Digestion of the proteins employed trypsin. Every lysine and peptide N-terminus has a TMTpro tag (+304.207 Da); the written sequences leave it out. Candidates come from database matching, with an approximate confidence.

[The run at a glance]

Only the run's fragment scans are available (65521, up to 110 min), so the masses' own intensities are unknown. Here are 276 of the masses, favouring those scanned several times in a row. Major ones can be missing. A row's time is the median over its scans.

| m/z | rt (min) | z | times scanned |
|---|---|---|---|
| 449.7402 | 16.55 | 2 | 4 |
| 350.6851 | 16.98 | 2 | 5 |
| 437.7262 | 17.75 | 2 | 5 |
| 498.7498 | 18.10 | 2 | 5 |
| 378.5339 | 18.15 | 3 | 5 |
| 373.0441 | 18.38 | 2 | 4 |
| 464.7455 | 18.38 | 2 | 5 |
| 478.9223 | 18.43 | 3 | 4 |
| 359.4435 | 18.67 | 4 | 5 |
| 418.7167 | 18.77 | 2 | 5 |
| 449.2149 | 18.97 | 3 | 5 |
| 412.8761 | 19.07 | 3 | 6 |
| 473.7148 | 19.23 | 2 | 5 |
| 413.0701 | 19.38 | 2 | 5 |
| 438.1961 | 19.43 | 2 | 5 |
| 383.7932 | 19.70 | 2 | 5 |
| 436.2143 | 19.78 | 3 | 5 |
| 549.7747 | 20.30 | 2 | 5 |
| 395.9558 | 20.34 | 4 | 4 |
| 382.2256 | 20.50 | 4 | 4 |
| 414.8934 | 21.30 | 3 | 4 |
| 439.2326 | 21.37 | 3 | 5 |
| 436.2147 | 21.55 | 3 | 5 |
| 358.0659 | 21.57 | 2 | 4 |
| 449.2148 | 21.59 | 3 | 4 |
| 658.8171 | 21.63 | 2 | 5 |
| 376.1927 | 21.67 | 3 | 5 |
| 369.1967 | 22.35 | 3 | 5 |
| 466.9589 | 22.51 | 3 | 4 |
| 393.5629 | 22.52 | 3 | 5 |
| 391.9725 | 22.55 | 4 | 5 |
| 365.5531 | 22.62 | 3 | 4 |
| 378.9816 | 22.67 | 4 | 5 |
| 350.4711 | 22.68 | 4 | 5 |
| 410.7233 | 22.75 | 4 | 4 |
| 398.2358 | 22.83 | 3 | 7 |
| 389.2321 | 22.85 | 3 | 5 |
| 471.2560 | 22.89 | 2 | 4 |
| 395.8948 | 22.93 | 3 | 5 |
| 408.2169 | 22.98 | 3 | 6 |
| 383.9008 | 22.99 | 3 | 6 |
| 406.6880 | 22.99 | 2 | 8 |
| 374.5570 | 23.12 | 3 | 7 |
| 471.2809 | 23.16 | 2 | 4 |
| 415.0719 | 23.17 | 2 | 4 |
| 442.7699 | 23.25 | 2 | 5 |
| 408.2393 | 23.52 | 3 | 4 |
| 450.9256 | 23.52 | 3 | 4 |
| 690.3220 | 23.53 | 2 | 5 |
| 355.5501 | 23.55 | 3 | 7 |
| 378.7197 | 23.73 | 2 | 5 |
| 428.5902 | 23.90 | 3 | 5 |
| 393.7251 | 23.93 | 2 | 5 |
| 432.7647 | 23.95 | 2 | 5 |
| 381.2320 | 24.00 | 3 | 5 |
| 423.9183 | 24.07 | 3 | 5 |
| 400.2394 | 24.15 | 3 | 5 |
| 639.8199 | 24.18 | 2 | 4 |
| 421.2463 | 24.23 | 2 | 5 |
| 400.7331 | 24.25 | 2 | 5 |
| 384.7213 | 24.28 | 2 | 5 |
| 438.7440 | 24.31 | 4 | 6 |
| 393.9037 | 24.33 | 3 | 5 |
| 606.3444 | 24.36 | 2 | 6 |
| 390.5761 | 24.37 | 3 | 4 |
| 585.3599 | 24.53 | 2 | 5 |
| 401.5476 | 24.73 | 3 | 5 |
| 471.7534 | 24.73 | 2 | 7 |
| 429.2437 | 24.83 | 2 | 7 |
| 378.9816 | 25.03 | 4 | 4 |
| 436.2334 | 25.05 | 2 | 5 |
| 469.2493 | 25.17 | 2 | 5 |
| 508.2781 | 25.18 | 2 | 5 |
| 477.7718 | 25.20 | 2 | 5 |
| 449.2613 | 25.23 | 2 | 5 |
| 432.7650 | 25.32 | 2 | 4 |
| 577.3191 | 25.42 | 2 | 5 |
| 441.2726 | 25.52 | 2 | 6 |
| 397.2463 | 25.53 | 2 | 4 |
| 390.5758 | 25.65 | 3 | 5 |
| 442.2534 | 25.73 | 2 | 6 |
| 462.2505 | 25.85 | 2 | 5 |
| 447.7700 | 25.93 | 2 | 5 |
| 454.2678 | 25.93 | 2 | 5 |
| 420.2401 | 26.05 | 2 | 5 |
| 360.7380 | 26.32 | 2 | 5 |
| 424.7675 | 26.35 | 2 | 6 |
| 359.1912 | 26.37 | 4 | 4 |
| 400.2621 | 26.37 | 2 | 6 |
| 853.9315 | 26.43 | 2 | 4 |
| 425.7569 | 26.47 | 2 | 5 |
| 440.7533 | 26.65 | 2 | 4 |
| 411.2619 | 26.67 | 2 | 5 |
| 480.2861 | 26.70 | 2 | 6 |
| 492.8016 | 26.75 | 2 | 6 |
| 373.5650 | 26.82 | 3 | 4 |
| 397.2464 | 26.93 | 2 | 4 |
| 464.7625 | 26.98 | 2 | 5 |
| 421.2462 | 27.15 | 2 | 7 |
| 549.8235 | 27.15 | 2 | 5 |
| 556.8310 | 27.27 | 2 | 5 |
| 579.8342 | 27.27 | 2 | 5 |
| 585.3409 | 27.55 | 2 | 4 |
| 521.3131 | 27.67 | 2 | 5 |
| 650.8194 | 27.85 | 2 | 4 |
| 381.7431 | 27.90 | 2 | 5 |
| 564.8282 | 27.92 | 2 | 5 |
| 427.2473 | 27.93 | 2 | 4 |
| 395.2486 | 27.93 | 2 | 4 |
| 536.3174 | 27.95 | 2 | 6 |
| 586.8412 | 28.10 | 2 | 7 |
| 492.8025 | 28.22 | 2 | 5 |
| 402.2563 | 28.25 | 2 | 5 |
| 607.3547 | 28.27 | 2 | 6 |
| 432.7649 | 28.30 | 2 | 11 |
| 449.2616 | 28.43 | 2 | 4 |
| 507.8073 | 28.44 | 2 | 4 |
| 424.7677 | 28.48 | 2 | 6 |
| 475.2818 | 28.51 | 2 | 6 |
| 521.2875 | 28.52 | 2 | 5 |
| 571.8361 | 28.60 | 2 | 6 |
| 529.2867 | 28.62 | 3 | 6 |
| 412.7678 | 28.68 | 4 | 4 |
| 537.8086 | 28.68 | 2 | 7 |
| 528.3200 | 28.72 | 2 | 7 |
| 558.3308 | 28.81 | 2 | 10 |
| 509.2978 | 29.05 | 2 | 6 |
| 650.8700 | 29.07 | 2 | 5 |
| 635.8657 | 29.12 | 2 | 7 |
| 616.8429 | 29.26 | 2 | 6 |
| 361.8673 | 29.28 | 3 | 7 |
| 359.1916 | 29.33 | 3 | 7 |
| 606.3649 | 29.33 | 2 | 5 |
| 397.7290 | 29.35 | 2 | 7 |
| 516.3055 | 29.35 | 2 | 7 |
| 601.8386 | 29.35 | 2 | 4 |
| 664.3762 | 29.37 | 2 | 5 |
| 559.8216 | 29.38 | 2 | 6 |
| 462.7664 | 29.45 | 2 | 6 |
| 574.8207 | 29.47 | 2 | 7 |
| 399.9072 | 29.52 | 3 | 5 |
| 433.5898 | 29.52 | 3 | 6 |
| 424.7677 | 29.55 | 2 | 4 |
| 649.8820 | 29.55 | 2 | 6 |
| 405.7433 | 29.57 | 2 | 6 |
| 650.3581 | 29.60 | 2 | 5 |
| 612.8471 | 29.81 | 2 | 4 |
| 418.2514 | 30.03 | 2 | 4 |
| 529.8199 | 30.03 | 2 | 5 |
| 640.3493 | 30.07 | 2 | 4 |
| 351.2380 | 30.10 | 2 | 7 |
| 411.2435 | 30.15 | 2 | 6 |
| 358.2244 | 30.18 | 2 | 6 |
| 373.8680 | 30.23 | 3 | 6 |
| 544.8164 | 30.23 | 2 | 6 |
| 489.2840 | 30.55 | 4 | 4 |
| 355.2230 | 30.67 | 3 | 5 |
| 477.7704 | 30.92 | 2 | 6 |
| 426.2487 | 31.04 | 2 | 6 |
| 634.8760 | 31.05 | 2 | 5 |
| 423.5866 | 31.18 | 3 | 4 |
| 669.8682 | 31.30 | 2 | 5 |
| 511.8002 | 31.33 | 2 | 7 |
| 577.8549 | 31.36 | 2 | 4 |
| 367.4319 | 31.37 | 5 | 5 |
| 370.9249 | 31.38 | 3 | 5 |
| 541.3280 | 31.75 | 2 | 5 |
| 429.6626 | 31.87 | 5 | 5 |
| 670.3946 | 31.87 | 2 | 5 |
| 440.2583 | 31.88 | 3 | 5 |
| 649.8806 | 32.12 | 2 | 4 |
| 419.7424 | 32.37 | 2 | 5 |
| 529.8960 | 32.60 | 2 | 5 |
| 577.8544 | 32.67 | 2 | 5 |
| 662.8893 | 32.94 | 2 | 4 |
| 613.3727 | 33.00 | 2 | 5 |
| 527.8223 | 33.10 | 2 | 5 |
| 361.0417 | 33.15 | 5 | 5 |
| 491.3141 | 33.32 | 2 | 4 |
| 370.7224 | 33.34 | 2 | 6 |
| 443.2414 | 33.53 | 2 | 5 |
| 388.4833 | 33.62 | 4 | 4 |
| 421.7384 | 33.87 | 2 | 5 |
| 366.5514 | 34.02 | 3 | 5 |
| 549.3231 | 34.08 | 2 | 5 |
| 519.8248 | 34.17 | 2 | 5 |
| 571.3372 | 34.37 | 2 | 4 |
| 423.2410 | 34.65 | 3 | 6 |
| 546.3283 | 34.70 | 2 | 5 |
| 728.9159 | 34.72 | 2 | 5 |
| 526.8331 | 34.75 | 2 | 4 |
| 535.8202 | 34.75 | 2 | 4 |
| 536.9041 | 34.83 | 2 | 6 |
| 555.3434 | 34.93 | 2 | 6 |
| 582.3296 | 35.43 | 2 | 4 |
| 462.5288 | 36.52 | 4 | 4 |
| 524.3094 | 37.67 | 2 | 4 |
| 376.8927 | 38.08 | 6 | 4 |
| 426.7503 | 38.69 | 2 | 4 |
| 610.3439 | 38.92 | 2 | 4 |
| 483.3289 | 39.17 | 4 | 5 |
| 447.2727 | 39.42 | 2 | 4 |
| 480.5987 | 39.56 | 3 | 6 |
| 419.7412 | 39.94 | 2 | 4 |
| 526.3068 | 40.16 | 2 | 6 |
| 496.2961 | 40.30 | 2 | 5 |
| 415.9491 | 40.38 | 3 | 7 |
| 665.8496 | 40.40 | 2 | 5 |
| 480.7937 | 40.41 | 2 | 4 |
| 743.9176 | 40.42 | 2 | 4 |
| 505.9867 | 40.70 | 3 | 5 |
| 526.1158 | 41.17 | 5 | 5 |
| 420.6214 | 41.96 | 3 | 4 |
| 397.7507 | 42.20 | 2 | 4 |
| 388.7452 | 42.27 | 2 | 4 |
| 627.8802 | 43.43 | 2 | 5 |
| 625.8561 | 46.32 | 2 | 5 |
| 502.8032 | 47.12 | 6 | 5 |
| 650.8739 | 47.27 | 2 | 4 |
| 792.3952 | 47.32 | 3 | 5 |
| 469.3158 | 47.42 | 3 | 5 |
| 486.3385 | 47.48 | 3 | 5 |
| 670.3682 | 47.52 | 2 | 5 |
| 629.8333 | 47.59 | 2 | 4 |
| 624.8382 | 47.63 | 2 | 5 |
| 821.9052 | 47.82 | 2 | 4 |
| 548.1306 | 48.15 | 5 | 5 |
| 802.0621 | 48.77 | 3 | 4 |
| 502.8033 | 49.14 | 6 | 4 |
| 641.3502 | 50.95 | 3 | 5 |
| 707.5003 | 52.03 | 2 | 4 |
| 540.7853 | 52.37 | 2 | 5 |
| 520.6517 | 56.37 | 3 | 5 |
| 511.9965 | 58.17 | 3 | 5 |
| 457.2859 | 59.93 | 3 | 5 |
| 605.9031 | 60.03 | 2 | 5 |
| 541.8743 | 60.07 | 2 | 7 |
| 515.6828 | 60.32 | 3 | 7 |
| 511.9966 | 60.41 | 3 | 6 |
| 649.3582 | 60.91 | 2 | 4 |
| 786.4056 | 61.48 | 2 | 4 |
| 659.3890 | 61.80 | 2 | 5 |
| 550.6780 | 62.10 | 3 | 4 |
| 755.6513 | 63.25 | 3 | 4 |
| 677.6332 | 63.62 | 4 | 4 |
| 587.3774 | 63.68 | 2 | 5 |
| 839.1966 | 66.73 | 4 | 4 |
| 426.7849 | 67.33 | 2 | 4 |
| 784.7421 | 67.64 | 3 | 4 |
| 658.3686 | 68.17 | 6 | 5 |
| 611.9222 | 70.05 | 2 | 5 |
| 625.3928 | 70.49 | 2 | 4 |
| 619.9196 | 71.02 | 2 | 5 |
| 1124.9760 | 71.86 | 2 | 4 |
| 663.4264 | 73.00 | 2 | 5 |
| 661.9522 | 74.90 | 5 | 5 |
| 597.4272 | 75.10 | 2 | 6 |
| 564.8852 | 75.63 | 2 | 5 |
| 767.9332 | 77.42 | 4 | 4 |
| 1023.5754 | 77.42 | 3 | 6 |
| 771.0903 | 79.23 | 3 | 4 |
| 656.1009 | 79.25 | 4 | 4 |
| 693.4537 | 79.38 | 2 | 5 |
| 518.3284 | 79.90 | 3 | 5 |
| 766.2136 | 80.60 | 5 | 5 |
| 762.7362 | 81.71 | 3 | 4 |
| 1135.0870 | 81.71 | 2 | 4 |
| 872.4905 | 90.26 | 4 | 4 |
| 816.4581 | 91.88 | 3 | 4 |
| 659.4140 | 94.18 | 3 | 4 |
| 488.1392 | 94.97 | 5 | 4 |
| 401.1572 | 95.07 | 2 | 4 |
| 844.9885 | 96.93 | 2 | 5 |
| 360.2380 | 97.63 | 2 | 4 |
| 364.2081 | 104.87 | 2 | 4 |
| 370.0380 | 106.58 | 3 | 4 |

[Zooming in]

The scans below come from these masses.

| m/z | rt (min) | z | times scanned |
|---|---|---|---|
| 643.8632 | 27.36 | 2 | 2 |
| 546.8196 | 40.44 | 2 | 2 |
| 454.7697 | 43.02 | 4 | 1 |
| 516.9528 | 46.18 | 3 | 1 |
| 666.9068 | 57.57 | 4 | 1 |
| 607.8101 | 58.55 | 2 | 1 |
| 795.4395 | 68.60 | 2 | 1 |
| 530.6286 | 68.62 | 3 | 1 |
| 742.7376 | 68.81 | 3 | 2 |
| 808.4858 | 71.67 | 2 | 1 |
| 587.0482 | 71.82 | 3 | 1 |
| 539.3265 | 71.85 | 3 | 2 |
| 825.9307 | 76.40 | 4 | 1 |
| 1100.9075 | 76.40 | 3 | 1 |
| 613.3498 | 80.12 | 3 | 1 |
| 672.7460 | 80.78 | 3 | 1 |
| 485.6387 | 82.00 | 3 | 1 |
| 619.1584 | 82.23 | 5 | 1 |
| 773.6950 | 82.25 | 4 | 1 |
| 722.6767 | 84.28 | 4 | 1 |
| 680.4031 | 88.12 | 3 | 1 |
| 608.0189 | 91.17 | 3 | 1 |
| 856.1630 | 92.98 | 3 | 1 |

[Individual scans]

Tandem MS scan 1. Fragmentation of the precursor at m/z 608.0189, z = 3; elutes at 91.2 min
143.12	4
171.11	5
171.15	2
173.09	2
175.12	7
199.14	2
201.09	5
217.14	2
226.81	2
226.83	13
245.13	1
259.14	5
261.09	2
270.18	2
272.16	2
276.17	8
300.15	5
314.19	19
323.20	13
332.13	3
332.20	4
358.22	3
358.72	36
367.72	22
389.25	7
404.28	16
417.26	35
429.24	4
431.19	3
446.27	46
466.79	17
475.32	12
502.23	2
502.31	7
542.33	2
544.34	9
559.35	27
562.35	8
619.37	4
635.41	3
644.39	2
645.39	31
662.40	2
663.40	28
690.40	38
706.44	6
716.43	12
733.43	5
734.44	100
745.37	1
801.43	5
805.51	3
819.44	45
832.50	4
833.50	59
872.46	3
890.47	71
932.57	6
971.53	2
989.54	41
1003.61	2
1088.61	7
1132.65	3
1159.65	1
Best match: VASTAVVAEMLGLTR
Assignment confidence: near certain
Assignments:
mz,ion
143.12,internal AV-CO
171.11,internal AV
171.15,internal VV-CO
173.09,internal TA
175.12,y1
199.14,internal VV
201.09,internal AE
217.14,internal ML-CO
245.13,internal ML
259.14,y2-NH3
261.09,internal EM
270.18,internal AVV
272.16,internal TAV
276.17,y2
300.15,internal VAE
332.13,internal AEM
389.25,y3
404.28,b1
429.24,y4-NH3
431.19,internal VAEM
446.27,y4
475.32,b2
542.33,y5-NH3
544.34,b3-H2O
559.35,y5
562.35,b3
635.41,a4
645.39,b4-H2O
663.40,b4
690.40,y6
706.44,a5
716.43,b5-H2O
734.44,b5
801.43,y7-H2O
805.51,a6
819.44,y7
833.50,b6
872.46,y8-H2O
890.47,y8
932.57,b7
971.53,y9-H2O
989.54,y9
1003.61,b8
1088.61,y10
1132.65,b9
1159.65,y11

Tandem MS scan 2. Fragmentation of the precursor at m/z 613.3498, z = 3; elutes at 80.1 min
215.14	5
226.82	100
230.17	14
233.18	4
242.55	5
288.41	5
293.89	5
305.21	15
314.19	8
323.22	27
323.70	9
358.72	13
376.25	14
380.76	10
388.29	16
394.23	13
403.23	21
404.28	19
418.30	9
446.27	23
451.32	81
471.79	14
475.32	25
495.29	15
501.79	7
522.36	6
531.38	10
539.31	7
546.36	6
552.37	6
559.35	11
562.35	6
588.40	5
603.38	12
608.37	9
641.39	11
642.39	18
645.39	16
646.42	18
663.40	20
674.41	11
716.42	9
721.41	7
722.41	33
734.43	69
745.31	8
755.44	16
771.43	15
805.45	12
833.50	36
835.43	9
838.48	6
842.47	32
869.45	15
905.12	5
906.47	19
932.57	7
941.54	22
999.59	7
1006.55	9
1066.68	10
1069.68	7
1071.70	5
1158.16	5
Relative to scan 1, this peptide measures about 15.99 Da heavier. The peaks in common include that scan's b2, b3, b4, b5, b6, b7, y4 and y5. Moved by the same mass: that scan's y7 to 835.43, y8 to 906.47.
Best match: VASTAVVAEM(ox)LGLTR
Assignment confidence: near certain
Assignments:
mz,ion
305.21,intact tag
404.28,b1
446.27,y4
475.32,b2
559.35,y5
562.35,b3
642.39,y6-CH4SO
645.39,b4-H2O
663.40,b4
716.42,b5-H2O
734.43,b5
771.43,y7-CH4SO
833.50,b6
835.43,y7
842.47,y8-CH4SO
906.47,y8
932.57,b7
941.54,y9-CH4SO

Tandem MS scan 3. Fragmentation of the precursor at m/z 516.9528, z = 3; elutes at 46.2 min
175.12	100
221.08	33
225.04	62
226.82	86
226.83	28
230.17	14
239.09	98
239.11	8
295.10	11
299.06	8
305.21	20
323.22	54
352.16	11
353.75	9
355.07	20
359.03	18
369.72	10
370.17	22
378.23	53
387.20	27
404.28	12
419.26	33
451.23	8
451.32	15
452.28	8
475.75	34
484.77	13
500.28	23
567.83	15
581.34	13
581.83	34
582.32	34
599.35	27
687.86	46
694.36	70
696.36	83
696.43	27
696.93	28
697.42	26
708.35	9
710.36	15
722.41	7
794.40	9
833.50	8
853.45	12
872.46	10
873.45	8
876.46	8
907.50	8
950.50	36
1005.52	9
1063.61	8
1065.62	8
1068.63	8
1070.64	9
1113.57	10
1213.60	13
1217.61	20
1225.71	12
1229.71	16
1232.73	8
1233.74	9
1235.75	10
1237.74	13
Best match: NYPDRVLPDR
Assignment confidence: near certain
Assignments:
mz,ion
175.12,y1
305.21,intact tag
369.72,y6-NH3 2+
370.17,y3-NH3
378.23,y6 2+
387.20,y3
419.26,b1
475.75,b5 2+
500.28,y4
581.34,y5-H2O
581.83,b7 2+
582.32,b2
599.35,y5
687.86,b9 2+
794.40,b4
853.45,y7-NH3
950.50,b5
1113.57,y9-NH3

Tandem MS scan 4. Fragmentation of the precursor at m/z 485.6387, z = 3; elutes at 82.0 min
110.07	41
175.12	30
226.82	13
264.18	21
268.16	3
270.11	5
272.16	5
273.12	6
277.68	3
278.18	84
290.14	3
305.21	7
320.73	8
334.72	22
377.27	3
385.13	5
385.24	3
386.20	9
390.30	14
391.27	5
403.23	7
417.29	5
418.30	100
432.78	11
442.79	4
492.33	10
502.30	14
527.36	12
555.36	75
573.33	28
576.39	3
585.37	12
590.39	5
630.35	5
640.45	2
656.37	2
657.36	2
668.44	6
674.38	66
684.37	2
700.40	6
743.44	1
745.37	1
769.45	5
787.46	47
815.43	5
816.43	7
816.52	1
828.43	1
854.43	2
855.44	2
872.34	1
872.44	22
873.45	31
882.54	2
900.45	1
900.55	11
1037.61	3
Best match: LHLLTAVLDR
Assignment confidence: near certain
Assignments:
mz,ion
110.07,immonium H
175.12,y1
272.16,internal TAV
273.12,y2-NH3
278.18,b2 2+
290.14,y2
305.21,intact tag
334.72,b3 2+
385.24,internal LTAV
386.20,y3-NH3
390.30,a1
391.27,b4 2+
403.23,y3
418.30,b1
432.78,b5-H2O 2+
502.30,y4
527.36,a2
555.36,b2
573.33,y5
640.45,a3
656.37,y6-H2O
657.36,y6-NH3
668.44,b3
674.38,y6
769.45,y7-H2O
787.46,y7
882.54,y8-H2O
900.55,y8
1037.61,y9

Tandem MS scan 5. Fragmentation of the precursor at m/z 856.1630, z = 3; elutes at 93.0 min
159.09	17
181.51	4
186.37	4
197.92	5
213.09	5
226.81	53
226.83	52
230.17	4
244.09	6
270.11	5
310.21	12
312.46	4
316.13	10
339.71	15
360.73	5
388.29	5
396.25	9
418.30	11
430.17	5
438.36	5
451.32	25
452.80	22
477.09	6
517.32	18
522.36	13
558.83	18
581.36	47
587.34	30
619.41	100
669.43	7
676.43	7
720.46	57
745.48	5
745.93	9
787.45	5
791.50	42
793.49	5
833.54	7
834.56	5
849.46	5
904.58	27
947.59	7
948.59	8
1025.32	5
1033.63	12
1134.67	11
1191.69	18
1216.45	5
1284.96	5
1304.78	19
Best match: LYPLLETGLWENITPAK
Assignment confidence: near certain
Assignments:
mz,ion
159.09,immonium W
244.09,internal EN
310.21,y3 2+
316.13,internal WE
360.73,y4 2+
418.30,b1
430.17,internal WEN
451.32,y1
522.36,y2
581.36,b2
619.41,y3
720.46,y4
791.50,b4
833.54,y5
904.58,b5
947.59,y6
1033.63,b6
1134.67,b7
1191.69,b8
1304.78,b9

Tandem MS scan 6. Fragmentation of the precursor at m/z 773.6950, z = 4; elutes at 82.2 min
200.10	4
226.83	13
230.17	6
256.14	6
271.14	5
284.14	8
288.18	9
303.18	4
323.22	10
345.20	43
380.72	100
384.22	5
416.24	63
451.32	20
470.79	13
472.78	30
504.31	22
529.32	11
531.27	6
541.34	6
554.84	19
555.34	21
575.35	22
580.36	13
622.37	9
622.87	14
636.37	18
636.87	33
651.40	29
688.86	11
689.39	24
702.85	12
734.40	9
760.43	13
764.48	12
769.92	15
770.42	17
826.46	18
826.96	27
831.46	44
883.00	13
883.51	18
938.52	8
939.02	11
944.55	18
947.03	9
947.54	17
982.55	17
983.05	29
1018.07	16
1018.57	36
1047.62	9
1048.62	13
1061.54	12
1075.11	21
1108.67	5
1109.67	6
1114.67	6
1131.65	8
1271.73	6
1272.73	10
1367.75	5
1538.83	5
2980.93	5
Best match: AGAANAALLAAQILATHDKELHQR
Assignment confidence: near certain
Assignments:
mz,ion
200.10,internal GAA
271.14,internal AAQ
303.18,y2
384.22,internal LAAQ
504.31,b3
575.35,b4
689.39,b5
734.40,y9 2+
760.43,b6
769.92,y10 2+
770.42,y10 2+ isotope
826.46,y11 2+
826.96,y11 2+ isotope
831.46,b7
883.00,y12 2+
883.51,y12 2+ isotope
938.52,y13-NH3 2+
939.02,y13-NH3 2+ isotope
944.55,b8
947.03,y13 2+
947.54,y13 2+ isotope
982.55,y14 2+
983.05,y14 2+ isotope
1018.07,y15 2+
1018.57,y15 2+ isotope
1114.67,y6
1538.83,y10

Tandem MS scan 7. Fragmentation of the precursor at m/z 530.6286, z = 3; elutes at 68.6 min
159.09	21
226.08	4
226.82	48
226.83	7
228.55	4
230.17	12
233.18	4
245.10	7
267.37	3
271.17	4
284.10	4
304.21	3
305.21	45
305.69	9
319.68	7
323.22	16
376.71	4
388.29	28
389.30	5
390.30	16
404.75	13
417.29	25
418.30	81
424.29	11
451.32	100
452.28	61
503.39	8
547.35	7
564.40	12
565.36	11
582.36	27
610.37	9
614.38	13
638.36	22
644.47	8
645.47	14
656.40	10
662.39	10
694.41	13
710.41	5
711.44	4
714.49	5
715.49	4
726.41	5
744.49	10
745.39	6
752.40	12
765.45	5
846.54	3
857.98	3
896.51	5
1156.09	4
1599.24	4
Best match: FWNQQMK
Assignment confidence: near certain
Assignments:
mz,ion
159.09,immonium W
305.21,intact tag
424.29,a1
451.32,y1
452.28,b1
582.36,y2
610.37,a2
638.36,b2
710.41,y3
752.40,b3

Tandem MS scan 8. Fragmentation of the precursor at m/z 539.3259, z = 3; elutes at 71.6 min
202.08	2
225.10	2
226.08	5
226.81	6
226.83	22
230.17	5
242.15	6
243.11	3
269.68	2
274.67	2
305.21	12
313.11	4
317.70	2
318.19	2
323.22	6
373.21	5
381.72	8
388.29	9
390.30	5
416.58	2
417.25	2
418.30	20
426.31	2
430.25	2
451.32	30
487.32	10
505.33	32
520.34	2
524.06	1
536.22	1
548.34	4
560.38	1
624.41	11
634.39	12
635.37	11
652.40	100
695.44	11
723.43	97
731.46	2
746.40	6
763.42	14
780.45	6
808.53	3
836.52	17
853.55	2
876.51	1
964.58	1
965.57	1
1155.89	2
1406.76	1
Best match: LSFALQNSK
Assignment confidence: near certain
Assignments:
mz,ion
202.08,internal NS
242.15,internal LQ
243.11,internal QN
269.68,y2 2+
305.21,intact tag
317.70,y3-H2O 2+
318.19,y3-NH3 2+
381.72,y4-H2O 2+
390.30,a1
418.30,b1
451.32,y1
487.32,b2-H2O
505.33,b2
520.34,y2-H2O
624.41,a3
634.39,b3-H2O
635.37,y3-NH3
652.40,b3
695.44,a4
723.43,b4
763.42,y4-NH3
780.45,y4
808.53,a5
836.52,b5
876.51,y5-NH3
964.58,b6

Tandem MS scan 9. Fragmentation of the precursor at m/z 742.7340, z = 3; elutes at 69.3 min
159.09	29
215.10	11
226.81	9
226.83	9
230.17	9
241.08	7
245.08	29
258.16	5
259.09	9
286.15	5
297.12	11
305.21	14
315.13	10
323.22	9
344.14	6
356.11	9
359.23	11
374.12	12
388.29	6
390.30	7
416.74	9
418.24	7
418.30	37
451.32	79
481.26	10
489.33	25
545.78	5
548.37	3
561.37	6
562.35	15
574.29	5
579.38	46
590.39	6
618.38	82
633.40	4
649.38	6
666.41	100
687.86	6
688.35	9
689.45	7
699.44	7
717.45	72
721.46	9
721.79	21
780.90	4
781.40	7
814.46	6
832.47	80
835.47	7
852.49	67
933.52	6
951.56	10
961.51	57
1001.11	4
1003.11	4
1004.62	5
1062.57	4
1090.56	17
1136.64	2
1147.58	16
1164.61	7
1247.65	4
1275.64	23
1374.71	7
Best match: IAEVDEEGQVWSQK
Assignment confidence: near certain
Assignments:
mz,ion
159.09,immonium W
215.10,internal VD
241.08,internal EE-H2O
245.08,internal DE
258.16,internal VW-CO
259.09,internal EE
286.15,internal VW
297.12,internal EGQ-H2O
305.21,intact tag
315.13,internal EGQ
344.14,internal EVD
356.11,internal DEE-H2O
374.12,internal DEE
390.30,a1
418.30,b1
451.32,y1
489.33,b2
561.37,y2-H2O
562.35,y2-NH3
579.38,y2
590.39,a3
618.38,b3
649.38,y3-NH3
666.41,y3
689.45,a4
699.44,b4-H2O
717.45,b4
814.46,b5-H2O
832.47,b5
835.47,y4-NH3
852.49,y4
933.52,a6
951.56,y5
961.51,b6
1062.57,a7
1090.56,b7
1136.64,y7
1147.58,b8
1247.65,a9
1275.64,b9
1374.71,b10

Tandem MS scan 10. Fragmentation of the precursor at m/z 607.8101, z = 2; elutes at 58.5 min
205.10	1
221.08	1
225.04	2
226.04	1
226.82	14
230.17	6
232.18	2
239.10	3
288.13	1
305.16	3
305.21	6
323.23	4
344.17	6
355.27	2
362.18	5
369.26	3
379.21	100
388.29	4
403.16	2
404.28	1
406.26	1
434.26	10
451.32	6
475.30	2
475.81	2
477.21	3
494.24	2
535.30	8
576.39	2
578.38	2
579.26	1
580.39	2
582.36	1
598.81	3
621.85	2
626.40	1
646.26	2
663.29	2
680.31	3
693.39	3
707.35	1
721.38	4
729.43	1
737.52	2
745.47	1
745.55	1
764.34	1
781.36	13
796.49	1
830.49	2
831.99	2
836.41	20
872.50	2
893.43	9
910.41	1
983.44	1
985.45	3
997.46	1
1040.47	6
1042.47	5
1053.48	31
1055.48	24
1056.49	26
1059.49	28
Best match: ETWDGFR
Assignment confidence: near certain
Assignments:
mz,ion
205.10,internal GF
288.13,internal TW
305.16,y2-NH3
305.21,intact tag
362.18,y3-NH3
379.21,y3
403.16,internal TWD
406.26,a1
434.26,b1
477.21,y4-NH3
494.24,y4
535.30,b2
598.81,parent-H2O 2+
663.29,y5-NH3
680.31,y5
693.39,a3
721.38,b3
764.34,y6-NH3
781.36,y6
836.41,b4
893.43,b5

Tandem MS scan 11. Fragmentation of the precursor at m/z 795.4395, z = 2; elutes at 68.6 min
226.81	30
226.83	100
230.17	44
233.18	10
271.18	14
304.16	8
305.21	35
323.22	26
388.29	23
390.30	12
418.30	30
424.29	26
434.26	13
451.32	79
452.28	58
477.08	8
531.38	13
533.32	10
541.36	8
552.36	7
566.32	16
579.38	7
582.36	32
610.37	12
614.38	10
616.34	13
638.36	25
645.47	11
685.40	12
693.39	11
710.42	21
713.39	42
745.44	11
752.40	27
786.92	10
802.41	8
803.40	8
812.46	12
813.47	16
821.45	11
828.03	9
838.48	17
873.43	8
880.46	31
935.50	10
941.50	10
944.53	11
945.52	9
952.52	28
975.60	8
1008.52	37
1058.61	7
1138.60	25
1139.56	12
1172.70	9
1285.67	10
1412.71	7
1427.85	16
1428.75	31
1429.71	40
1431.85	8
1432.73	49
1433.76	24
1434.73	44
The same neutral mass as scan 7, in a different charge state and at about the same time. Recurring here: that scan's b1, b2, b3, y1, y2 and y3.
Best match: FWNQQMK
Assignment confidence: near certain
Assignments:
mz,ion
305.21,intact tag
424.29,a1
451.32,y1
452.28,b1
582.36,y2
610.37,a2
638.36,b2
693.39,y3-NH3
710.42,y3
752.40,b3
821.45,y4-NH3
838.48,y4
880.46,b4
935.50,y5-NH3
952.52,y5
1008.52,b5
1138.60,y6
1139.56,b6

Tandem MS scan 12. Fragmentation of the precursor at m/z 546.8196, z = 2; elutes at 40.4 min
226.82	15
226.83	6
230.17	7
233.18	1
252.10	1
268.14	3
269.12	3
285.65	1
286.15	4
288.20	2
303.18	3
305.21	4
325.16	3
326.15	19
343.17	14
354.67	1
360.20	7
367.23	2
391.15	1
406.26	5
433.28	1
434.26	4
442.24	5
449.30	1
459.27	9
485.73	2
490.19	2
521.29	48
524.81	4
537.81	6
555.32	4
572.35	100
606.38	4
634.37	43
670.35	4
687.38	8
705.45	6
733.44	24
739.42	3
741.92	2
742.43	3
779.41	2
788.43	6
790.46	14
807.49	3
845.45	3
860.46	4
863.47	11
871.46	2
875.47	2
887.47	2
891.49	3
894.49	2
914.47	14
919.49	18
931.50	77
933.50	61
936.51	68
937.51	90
Best match: TDLVGQR
Assignment confidence: near certain
Assignments:
mz,ion
286.15,y2-NH3
303.18,y2
305.21,intact tag
343.17,y3-NH3
360.20,y3
406.26,b1
442.24,y4-NH3
459.27,y4
521.29,b2
537.81,parent-H2O 2+
555.32,y5-NH3
572.35,y5
606.38,a3
634.37,b3
670.35,y6-NH3
687.38,y6
705.45,a4
733.44,b4
790.46,b5

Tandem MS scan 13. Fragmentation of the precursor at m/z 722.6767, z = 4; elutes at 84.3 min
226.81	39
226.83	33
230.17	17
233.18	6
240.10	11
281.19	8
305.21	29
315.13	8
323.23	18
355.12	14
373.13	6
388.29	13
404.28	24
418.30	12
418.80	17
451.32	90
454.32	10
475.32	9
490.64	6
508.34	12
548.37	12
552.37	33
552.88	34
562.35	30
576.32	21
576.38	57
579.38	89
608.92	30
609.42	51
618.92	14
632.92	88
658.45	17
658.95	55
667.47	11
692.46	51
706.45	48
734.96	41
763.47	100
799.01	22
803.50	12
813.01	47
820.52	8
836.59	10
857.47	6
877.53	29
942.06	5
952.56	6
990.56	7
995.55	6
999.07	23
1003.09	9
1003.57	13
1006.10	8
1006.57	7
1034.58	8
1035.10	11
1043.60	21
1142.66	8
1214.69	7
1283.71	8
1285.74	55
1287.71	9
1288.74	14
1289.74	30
Best match: VKPFALFGGVEQDAQIQK
Assignment confidence: near certain
Assignments:
mz,ion
305.21,intact tag
315.13,internal QDA
355.12,internal EQD-H2O
373.13,internal EQD
404.28,b1
418.80,b2 2+
451.32,y1
562.35,y2-NH3
576.32,internal PFALF
576.38,b5 2+
579.38,y2
632.92,b6 2+
692.46,y3
706.45,b7 2+
734.96,b8 2+
763.47,b9 2+
803.50,y4-NH3
813.01,b10 2+
820.52,y4
836.59,b2
877.53,b11 2+
990.56,b13-NH3 2+
999.07,b13 2+
1006.57,y6
1034.58,b14 2+

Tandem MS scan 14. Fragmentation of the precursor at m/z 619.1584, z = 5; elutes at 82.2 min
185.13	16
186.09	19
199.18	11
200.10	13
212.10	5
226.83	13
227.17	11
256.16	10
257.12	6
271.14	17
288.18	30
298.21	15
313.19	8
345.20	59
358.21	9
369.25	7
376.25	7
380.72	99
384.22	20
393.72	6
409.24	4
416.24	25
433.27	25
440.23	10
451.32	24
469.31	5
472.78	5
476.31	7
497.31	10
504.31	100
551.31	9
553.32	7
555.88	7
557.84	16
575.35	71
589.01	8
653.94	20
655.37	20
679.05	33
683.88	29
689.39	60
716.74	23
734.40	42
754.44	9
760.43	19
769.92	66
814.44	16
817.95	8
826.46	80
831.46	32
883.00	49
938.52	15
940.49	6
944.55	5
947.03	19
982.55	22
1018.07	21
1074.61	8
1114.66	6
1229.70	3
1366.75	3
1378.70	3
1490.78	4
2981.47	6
Same neutral mass as scan 6, at another charge and at about the same time. Shared peaks include that scan's y6, y9 2+, y10 2+, y11 2+, y12 2+, y13 2+, y14 2+ and y15 2+.
Best match: AGAANAALLAAQILATHDKELHQR
Assignment confidence: near certain
Assignments:
mz,ion
185.13,internal AL
186.09,internal AN
199.18,internal LL-CO
200.10,internal AQ
227.17,internal LL
256.16,internal AAL
257.12,internal AAN
271.14,internal AAQ
298.21,internal ALL
313.19,internal AQI
369.25,internal AALL
376.25,b1
384.22,internal LAAQ
433.27,b2
440.23,y3
476.31,a3
504.31,b3
551.31,y11 3+
553.32,y4
557.84,y6 2+
575.35,b4
589.01,y12 3+
655.37,y14 3+
679.05,y15 3+
683.88,y8 2+
689.39,b5
716.74,y16 3+
734.40,y9 2+
754.44,y17 3+
760.43,b6
769.92,y10 2+
814.44,b7-NH3
817.95,y11-NH3 2+
826.46,y11 2+
831.46,b7
883.00,y12 2+
938.52,y13-NH3 2+
944.55,b8
947.03,y13 2+
982.55,y14 2+
1018.07,y15 2+
1074.61,y16 2+
1114.66,y6
1229.70,y7
1366.75,y8

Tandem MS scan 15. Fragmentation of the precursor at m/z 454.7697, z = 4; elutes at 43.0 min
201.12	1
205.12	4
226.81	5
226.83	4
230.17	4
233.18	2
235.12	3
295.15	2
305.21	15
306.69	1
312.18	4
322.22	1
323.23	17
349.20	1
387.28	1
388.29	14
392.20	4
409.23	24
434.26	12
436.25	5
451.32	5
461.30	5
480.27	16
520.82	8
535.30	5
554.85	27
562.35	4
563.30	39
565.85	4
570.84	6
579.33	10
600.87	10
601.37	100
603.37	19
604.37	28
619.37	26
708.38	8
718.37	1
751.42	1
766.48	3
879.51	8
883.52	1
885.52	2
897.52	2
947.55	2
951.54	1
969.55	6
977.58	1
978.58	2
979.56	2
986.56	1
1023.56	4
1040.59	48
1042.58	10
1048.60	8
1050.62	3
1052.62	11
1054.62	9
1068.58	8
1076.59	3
Best match: EEIKEVAPHR
Assignment confidence: near certain
Assignments:
mz,ion
205.12,y3 2+
295.15,y2-NH3
305.21,intact tag
312.18,y2
392.20,y3-NH3
409.23,y3
434.26,b1
480.27,y4
535.30,a2
554.85,b4 2+
563.30,b2
570.84,y7 2+
579.33,y5
619.37,b5 2+
708.38,y6

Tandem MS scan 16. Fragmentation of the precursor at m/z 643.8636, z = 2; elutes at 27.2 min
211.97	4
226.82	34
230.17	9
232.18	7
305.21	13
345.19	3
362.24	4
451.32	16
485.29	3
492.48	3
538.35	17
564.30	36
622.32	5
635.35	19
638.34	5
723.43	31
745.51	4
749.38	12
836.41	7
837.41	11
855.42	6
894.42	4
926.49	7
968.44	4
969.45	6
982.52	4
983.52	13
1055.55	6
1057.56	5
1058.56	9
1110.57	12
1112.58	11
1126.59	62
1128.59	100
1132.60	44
Best match: GSDGQSK
Assignment confidence: very likely
Assignments:
mz,ion
305.21,intact tag
362.24,b1
451.32,y1
538.35,y2
564.30,b3
635.35,parent-NH3 2+
723.43,y4
749.38,b5
836.41,b6

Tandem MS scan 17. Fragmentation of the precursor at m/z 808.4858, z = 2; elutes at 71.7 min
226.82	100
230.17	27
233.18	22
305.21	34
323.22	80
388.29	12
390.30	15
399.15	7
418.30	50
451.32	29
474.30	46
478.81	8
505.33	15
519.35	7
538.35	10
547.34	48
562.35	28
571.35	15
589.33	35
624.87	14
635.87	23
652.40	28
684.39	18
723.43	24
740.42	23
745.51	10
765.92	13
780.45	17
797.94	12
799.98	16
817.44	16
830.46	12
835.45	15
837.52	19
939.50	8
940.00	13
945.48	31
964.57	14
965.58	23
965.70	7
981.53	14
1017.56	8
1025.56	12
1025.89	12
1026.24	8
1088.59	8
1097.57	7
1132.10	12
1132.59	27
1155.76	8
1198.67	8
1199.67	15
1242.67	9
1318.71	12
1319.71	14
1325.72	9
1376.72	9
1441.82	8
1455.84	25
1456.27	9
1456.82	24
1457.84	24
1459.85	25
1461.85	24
The same neutral mass as scan 8, at another charge and at about the same time. Recurring here: scan 8's b1, b2, b3, b4, b6, y1 and y4.
Best match: LSFALQNSK
Assignment confidence: near certain
Assignments:
mz,ion
305.21,intact tag
390.30,a1
418.30,b1
451.32,y1
505.33,b2
538.35,y2
652.40,b3
723.43,b4
780.45,y4
799.98,parent-NH3 2+
964.57,b6
1198.67,y8

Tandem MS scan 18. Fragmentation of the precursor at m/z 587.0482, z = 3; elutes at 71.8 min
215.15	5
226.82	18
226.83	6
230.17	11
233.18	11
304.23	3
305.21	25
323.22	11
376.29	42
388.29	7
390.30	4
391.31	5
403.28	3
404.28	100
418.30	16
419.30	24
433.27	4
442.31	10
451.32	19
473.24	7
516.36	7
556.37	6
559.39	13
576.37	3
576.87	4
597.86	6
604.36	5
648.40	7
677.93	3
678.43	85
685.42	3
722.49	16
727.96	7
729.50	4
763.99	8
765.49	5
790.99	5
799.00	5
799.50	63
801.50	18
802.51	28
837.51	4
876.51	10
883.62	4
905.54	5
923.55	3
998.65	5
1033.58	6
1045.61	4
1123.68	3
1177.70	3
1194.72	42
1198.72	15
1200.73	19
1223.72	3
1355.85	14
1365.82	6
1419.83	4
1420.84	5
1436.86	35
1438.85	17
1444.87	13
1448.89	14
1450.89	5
Best match: VPFLDKK
Assignment confidence: near certain
Assignments:
mz,ion
305.21,intact tag
376.29,a1
404.28,b1
442.31,y2 2+
451.32,y1
473.24,internal PFLD
556.37,y4 2+
648.40,b3
678.43,y6 2+
876.51,b5
883.62,y2
905.54,internal PFLDK
998.65,y3
1355.85,y6

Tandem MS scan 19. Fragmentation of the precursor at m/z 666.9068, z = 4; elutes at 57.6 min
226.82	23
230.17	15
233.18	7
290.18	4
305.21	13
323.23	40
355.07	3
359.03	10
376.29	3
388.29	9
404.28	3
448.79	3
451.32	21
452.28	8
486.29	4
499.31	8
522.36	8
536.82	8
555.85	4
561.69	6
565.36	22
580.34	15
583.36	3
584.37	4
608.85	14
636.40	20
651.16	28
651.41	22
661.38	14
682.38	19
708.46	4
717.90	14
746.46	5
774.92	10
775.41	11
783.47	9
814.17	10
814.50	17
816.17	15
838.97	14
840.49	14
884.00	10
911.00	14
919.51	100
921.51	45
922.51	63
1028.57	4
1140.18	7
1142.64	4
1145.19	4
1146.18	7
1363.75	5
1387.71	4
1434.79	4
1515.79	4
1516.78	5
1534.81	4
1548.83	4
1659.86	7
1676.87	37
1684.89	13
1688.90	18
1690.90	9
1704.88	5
Best match: no confident match

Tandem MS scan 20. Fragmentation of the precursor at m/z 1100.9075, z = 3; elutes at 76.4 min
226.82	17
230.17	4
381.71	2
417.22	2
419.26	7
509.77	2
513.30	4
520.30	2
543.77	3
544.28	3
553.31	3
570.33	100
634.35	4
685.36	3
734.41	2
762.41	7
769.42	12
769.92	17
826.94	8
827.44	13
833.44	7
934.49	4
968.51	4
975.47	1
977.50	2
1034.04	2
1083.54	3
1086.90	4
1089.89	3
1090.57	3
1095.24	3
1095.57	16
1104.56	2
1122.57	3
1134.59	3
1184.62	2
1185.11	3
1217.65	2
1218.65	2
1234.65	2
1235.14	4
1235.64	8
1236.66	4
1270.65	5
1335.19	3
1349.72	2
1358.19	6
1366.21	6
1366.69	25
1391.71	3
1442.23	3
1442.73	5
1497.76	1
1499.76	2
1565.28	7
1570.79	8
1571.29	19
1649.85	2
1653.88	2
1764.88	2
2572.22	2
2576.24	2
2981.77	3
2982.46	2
Best match: NTNQATTSILNADDNAVVELARDPAVQR
Assignment confidence: near certain
Assignments:
mz,ion
419.26,b1
513.30,y9 2+
520.30,b2
553.31,y5-NH3
570.33,y5
634.35,b3
685.36,y6
734.41,a4
762.41,b4
769.42,y14 2+
769.92,y14 2+ isotope
826.94,y15 2+
827.44,y15 2+ isotope
833.44,b5
934.49,b6
1095.24,parent-NH3 3+
1104.56,b8-H2O
1122.57,b8
1217.65,b9-H2O
1218.65,b9-H2O isotope
1234.65,y23 2+
1235.64,b9
1236.66,y11-NH3
1366.21,b23 2+
1499.76,b26 2+

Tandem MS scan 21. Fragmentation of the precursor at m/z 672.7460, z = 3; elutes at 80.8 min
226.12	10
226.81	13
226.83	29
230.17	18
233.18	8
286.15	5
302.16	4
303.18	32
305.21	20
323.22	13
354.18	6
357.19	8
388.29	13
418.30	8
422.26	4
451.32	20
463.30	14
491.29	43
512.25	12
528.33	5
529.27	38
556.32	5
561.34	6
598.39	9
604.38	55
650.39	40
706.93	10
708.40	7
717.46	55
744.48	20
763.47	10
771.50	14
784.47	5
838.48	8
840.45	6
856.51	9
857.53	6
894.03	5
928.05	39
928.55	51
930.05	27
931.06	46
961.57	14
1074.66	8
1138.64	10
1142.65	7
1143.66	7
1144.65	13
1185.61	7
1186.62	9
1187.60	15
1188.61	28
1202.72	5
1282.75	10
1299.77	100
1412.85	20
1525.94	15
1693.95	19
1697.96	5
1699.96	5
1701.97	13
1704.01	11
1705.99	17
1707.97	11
Best match: WLLPQLKPEQR
Assignment confidence: near certain
Assignments:
mz,ion
226.12,internal PQ
286.15,y2-NH3
303.18,y2
305.21,intact tag
463.30,a1
491.29,b1
512.25,y4-NH3
529.27,y4
604.38,b2
650.39,y8 2+
706.93,y9 2+
717.46,b3
744.48,b7 2+
763.47,y10 2+
771.50,internal PQLK
857.53,b9 2+
961.57,y5
1074.66,y6
1202.72,y7
1282.75,y8-NH3
1299.77,y8
1412.85,y9
1525.94,y10

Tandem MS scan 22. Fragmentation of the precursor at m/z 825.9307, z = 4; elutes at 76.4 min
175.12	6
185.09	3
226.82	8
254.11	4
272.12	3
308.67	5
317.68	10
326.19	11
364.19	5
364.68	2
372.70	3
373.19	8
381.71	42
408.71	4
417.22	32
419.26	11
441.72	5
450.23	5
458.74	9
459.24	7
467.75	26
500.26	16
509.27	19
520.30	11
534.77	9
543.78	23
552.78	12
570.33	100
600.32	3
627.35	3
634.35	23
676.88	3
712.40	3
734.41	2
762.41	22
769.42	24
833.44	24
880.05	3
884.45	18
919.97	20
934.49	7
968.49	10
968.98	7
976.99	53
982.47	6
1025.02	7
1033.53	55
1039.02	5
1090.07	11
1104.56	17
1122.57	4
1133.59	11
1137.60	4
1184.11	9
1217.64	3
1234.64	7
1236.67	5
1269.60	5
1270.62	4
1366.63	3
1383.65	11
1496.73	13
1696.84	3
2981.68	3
The same neutral mass as scan 20, at another charge and at about the same time. Shared peaks include scan 20's b3, b4, b5, b6, b8, y5, y14 2+ and y23 2+.
Best match: NTNQATTSILNADDNAVVELARDPAVQR
Assignment confidence: near certain
Assignments:
mz,ion
175.12,y1
419.26,b1
520.30,b2
570.33,y5
627.35,y11 2+
634.35,b3
676.88,y12 2+
712.40,y13 2+
734.41,a4
762.41,b4
769.42,y14 2+
833.44,b5
884.45,y16 2+
919.97,y17 2+
934.49,b6
976.99,y18 2+
1025.02,y19-NH3 2+
1033.53,y19 2+
1090.07,y20 2+
1104.56,b8-H2O
1122.57,b8
1133.59,y21 2+
1137.60,y10-NH3
1184.11,y22 2+
1217.64,b9-H2O
1234.64,y23 2+
1236.67,y11-NH3

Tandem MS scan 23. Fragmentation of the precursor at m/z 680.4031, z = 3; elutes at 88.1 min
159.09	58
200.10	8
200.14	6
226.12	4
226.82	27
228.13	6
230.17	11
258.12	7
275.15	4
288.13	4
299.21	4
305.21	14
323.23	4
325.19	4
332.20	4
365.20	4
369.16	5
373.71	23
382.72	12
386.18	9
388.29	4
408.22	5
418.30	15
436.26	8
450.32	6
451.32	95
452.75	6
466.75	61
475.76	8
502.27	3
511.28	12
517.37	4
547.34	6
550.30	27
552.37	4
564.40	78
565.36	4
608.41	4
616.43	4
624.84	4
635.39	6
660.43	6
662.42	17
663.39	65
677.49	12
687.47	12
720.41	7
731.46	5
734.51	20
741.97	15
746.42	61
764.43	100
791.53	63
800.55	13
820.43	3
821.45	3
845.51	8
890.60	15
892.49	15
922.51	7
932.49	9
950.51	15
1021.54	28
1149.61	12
Best match: MNLTWAQVGGILK
Assignment confidence: near certain
Assignments:
mz,ion
159.09,immonium W
200.10,internal AQ
200.14,internal NL-CO
228.13,internal NL
258.12,internal WA
288.13,internal TW
305.21,intact tag
386.18,internal WAQ
436.26,b1
451.32,y1
550.30,b2
564.40,y2
635.39,a3
677.49,y3
734.51,y4
746.42,b4-H2O
764.43,b4
791.53,y5
890.60,y6
922.51,a5
932.49,b5-H2O
950.51,b5
1021.54,b6
1149.61,b7

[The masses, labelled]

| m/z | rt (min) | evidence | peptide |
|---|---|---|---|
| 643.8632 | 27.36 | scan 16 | GSDGQSK |
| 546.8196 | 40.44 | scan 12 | TDLVGQR |
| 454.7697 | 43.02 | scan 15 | EEIKEVAPHR |
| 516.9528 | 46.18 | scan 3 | NYPDRVLPDR |
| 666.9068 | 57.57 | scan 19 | unknown |
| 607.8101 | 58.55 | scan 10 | ETWDGFR |
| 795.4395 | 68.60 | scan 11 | FWNQQMK |
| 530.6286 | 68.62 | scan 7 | FWNQQMK |
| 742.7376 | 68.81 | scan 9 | IAEVDEEGQVWSQK |
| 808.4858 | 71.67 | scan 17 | LSFALQNSK |
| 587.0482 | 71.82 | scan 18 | VPFLDKK |
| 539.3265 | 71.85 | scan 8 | LSFALQNSK |
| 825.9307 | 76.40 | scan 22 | NTNQATTSILNADDNAVVELARDPAVQR |
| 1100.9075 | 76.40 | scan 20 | NTNQATTSILNADDNAVVELARDPAVQR |
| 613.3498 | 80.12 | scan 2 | VASTAVVAEM(ox)LGLTR |
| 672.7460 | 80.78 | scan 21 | WLLPQLKPEQR |
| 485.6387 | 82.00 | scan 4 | LHLLTAVLDR |
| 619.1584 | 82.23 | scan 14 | AGAANAALLAAQILATHDKELHQR |
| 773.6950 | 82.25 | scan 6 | AGAANAALLAAQILATHDKELHQR |
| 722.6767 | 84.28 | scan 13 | VKPFALFGGVEQDAQIQK |
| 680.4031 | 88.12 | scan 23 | MNLTWAQVGGILK |
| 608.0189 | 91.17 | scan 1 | VASTAVVAEMLGLTR |
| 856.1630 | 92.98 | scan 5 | LYPLLETGLWENITPAK |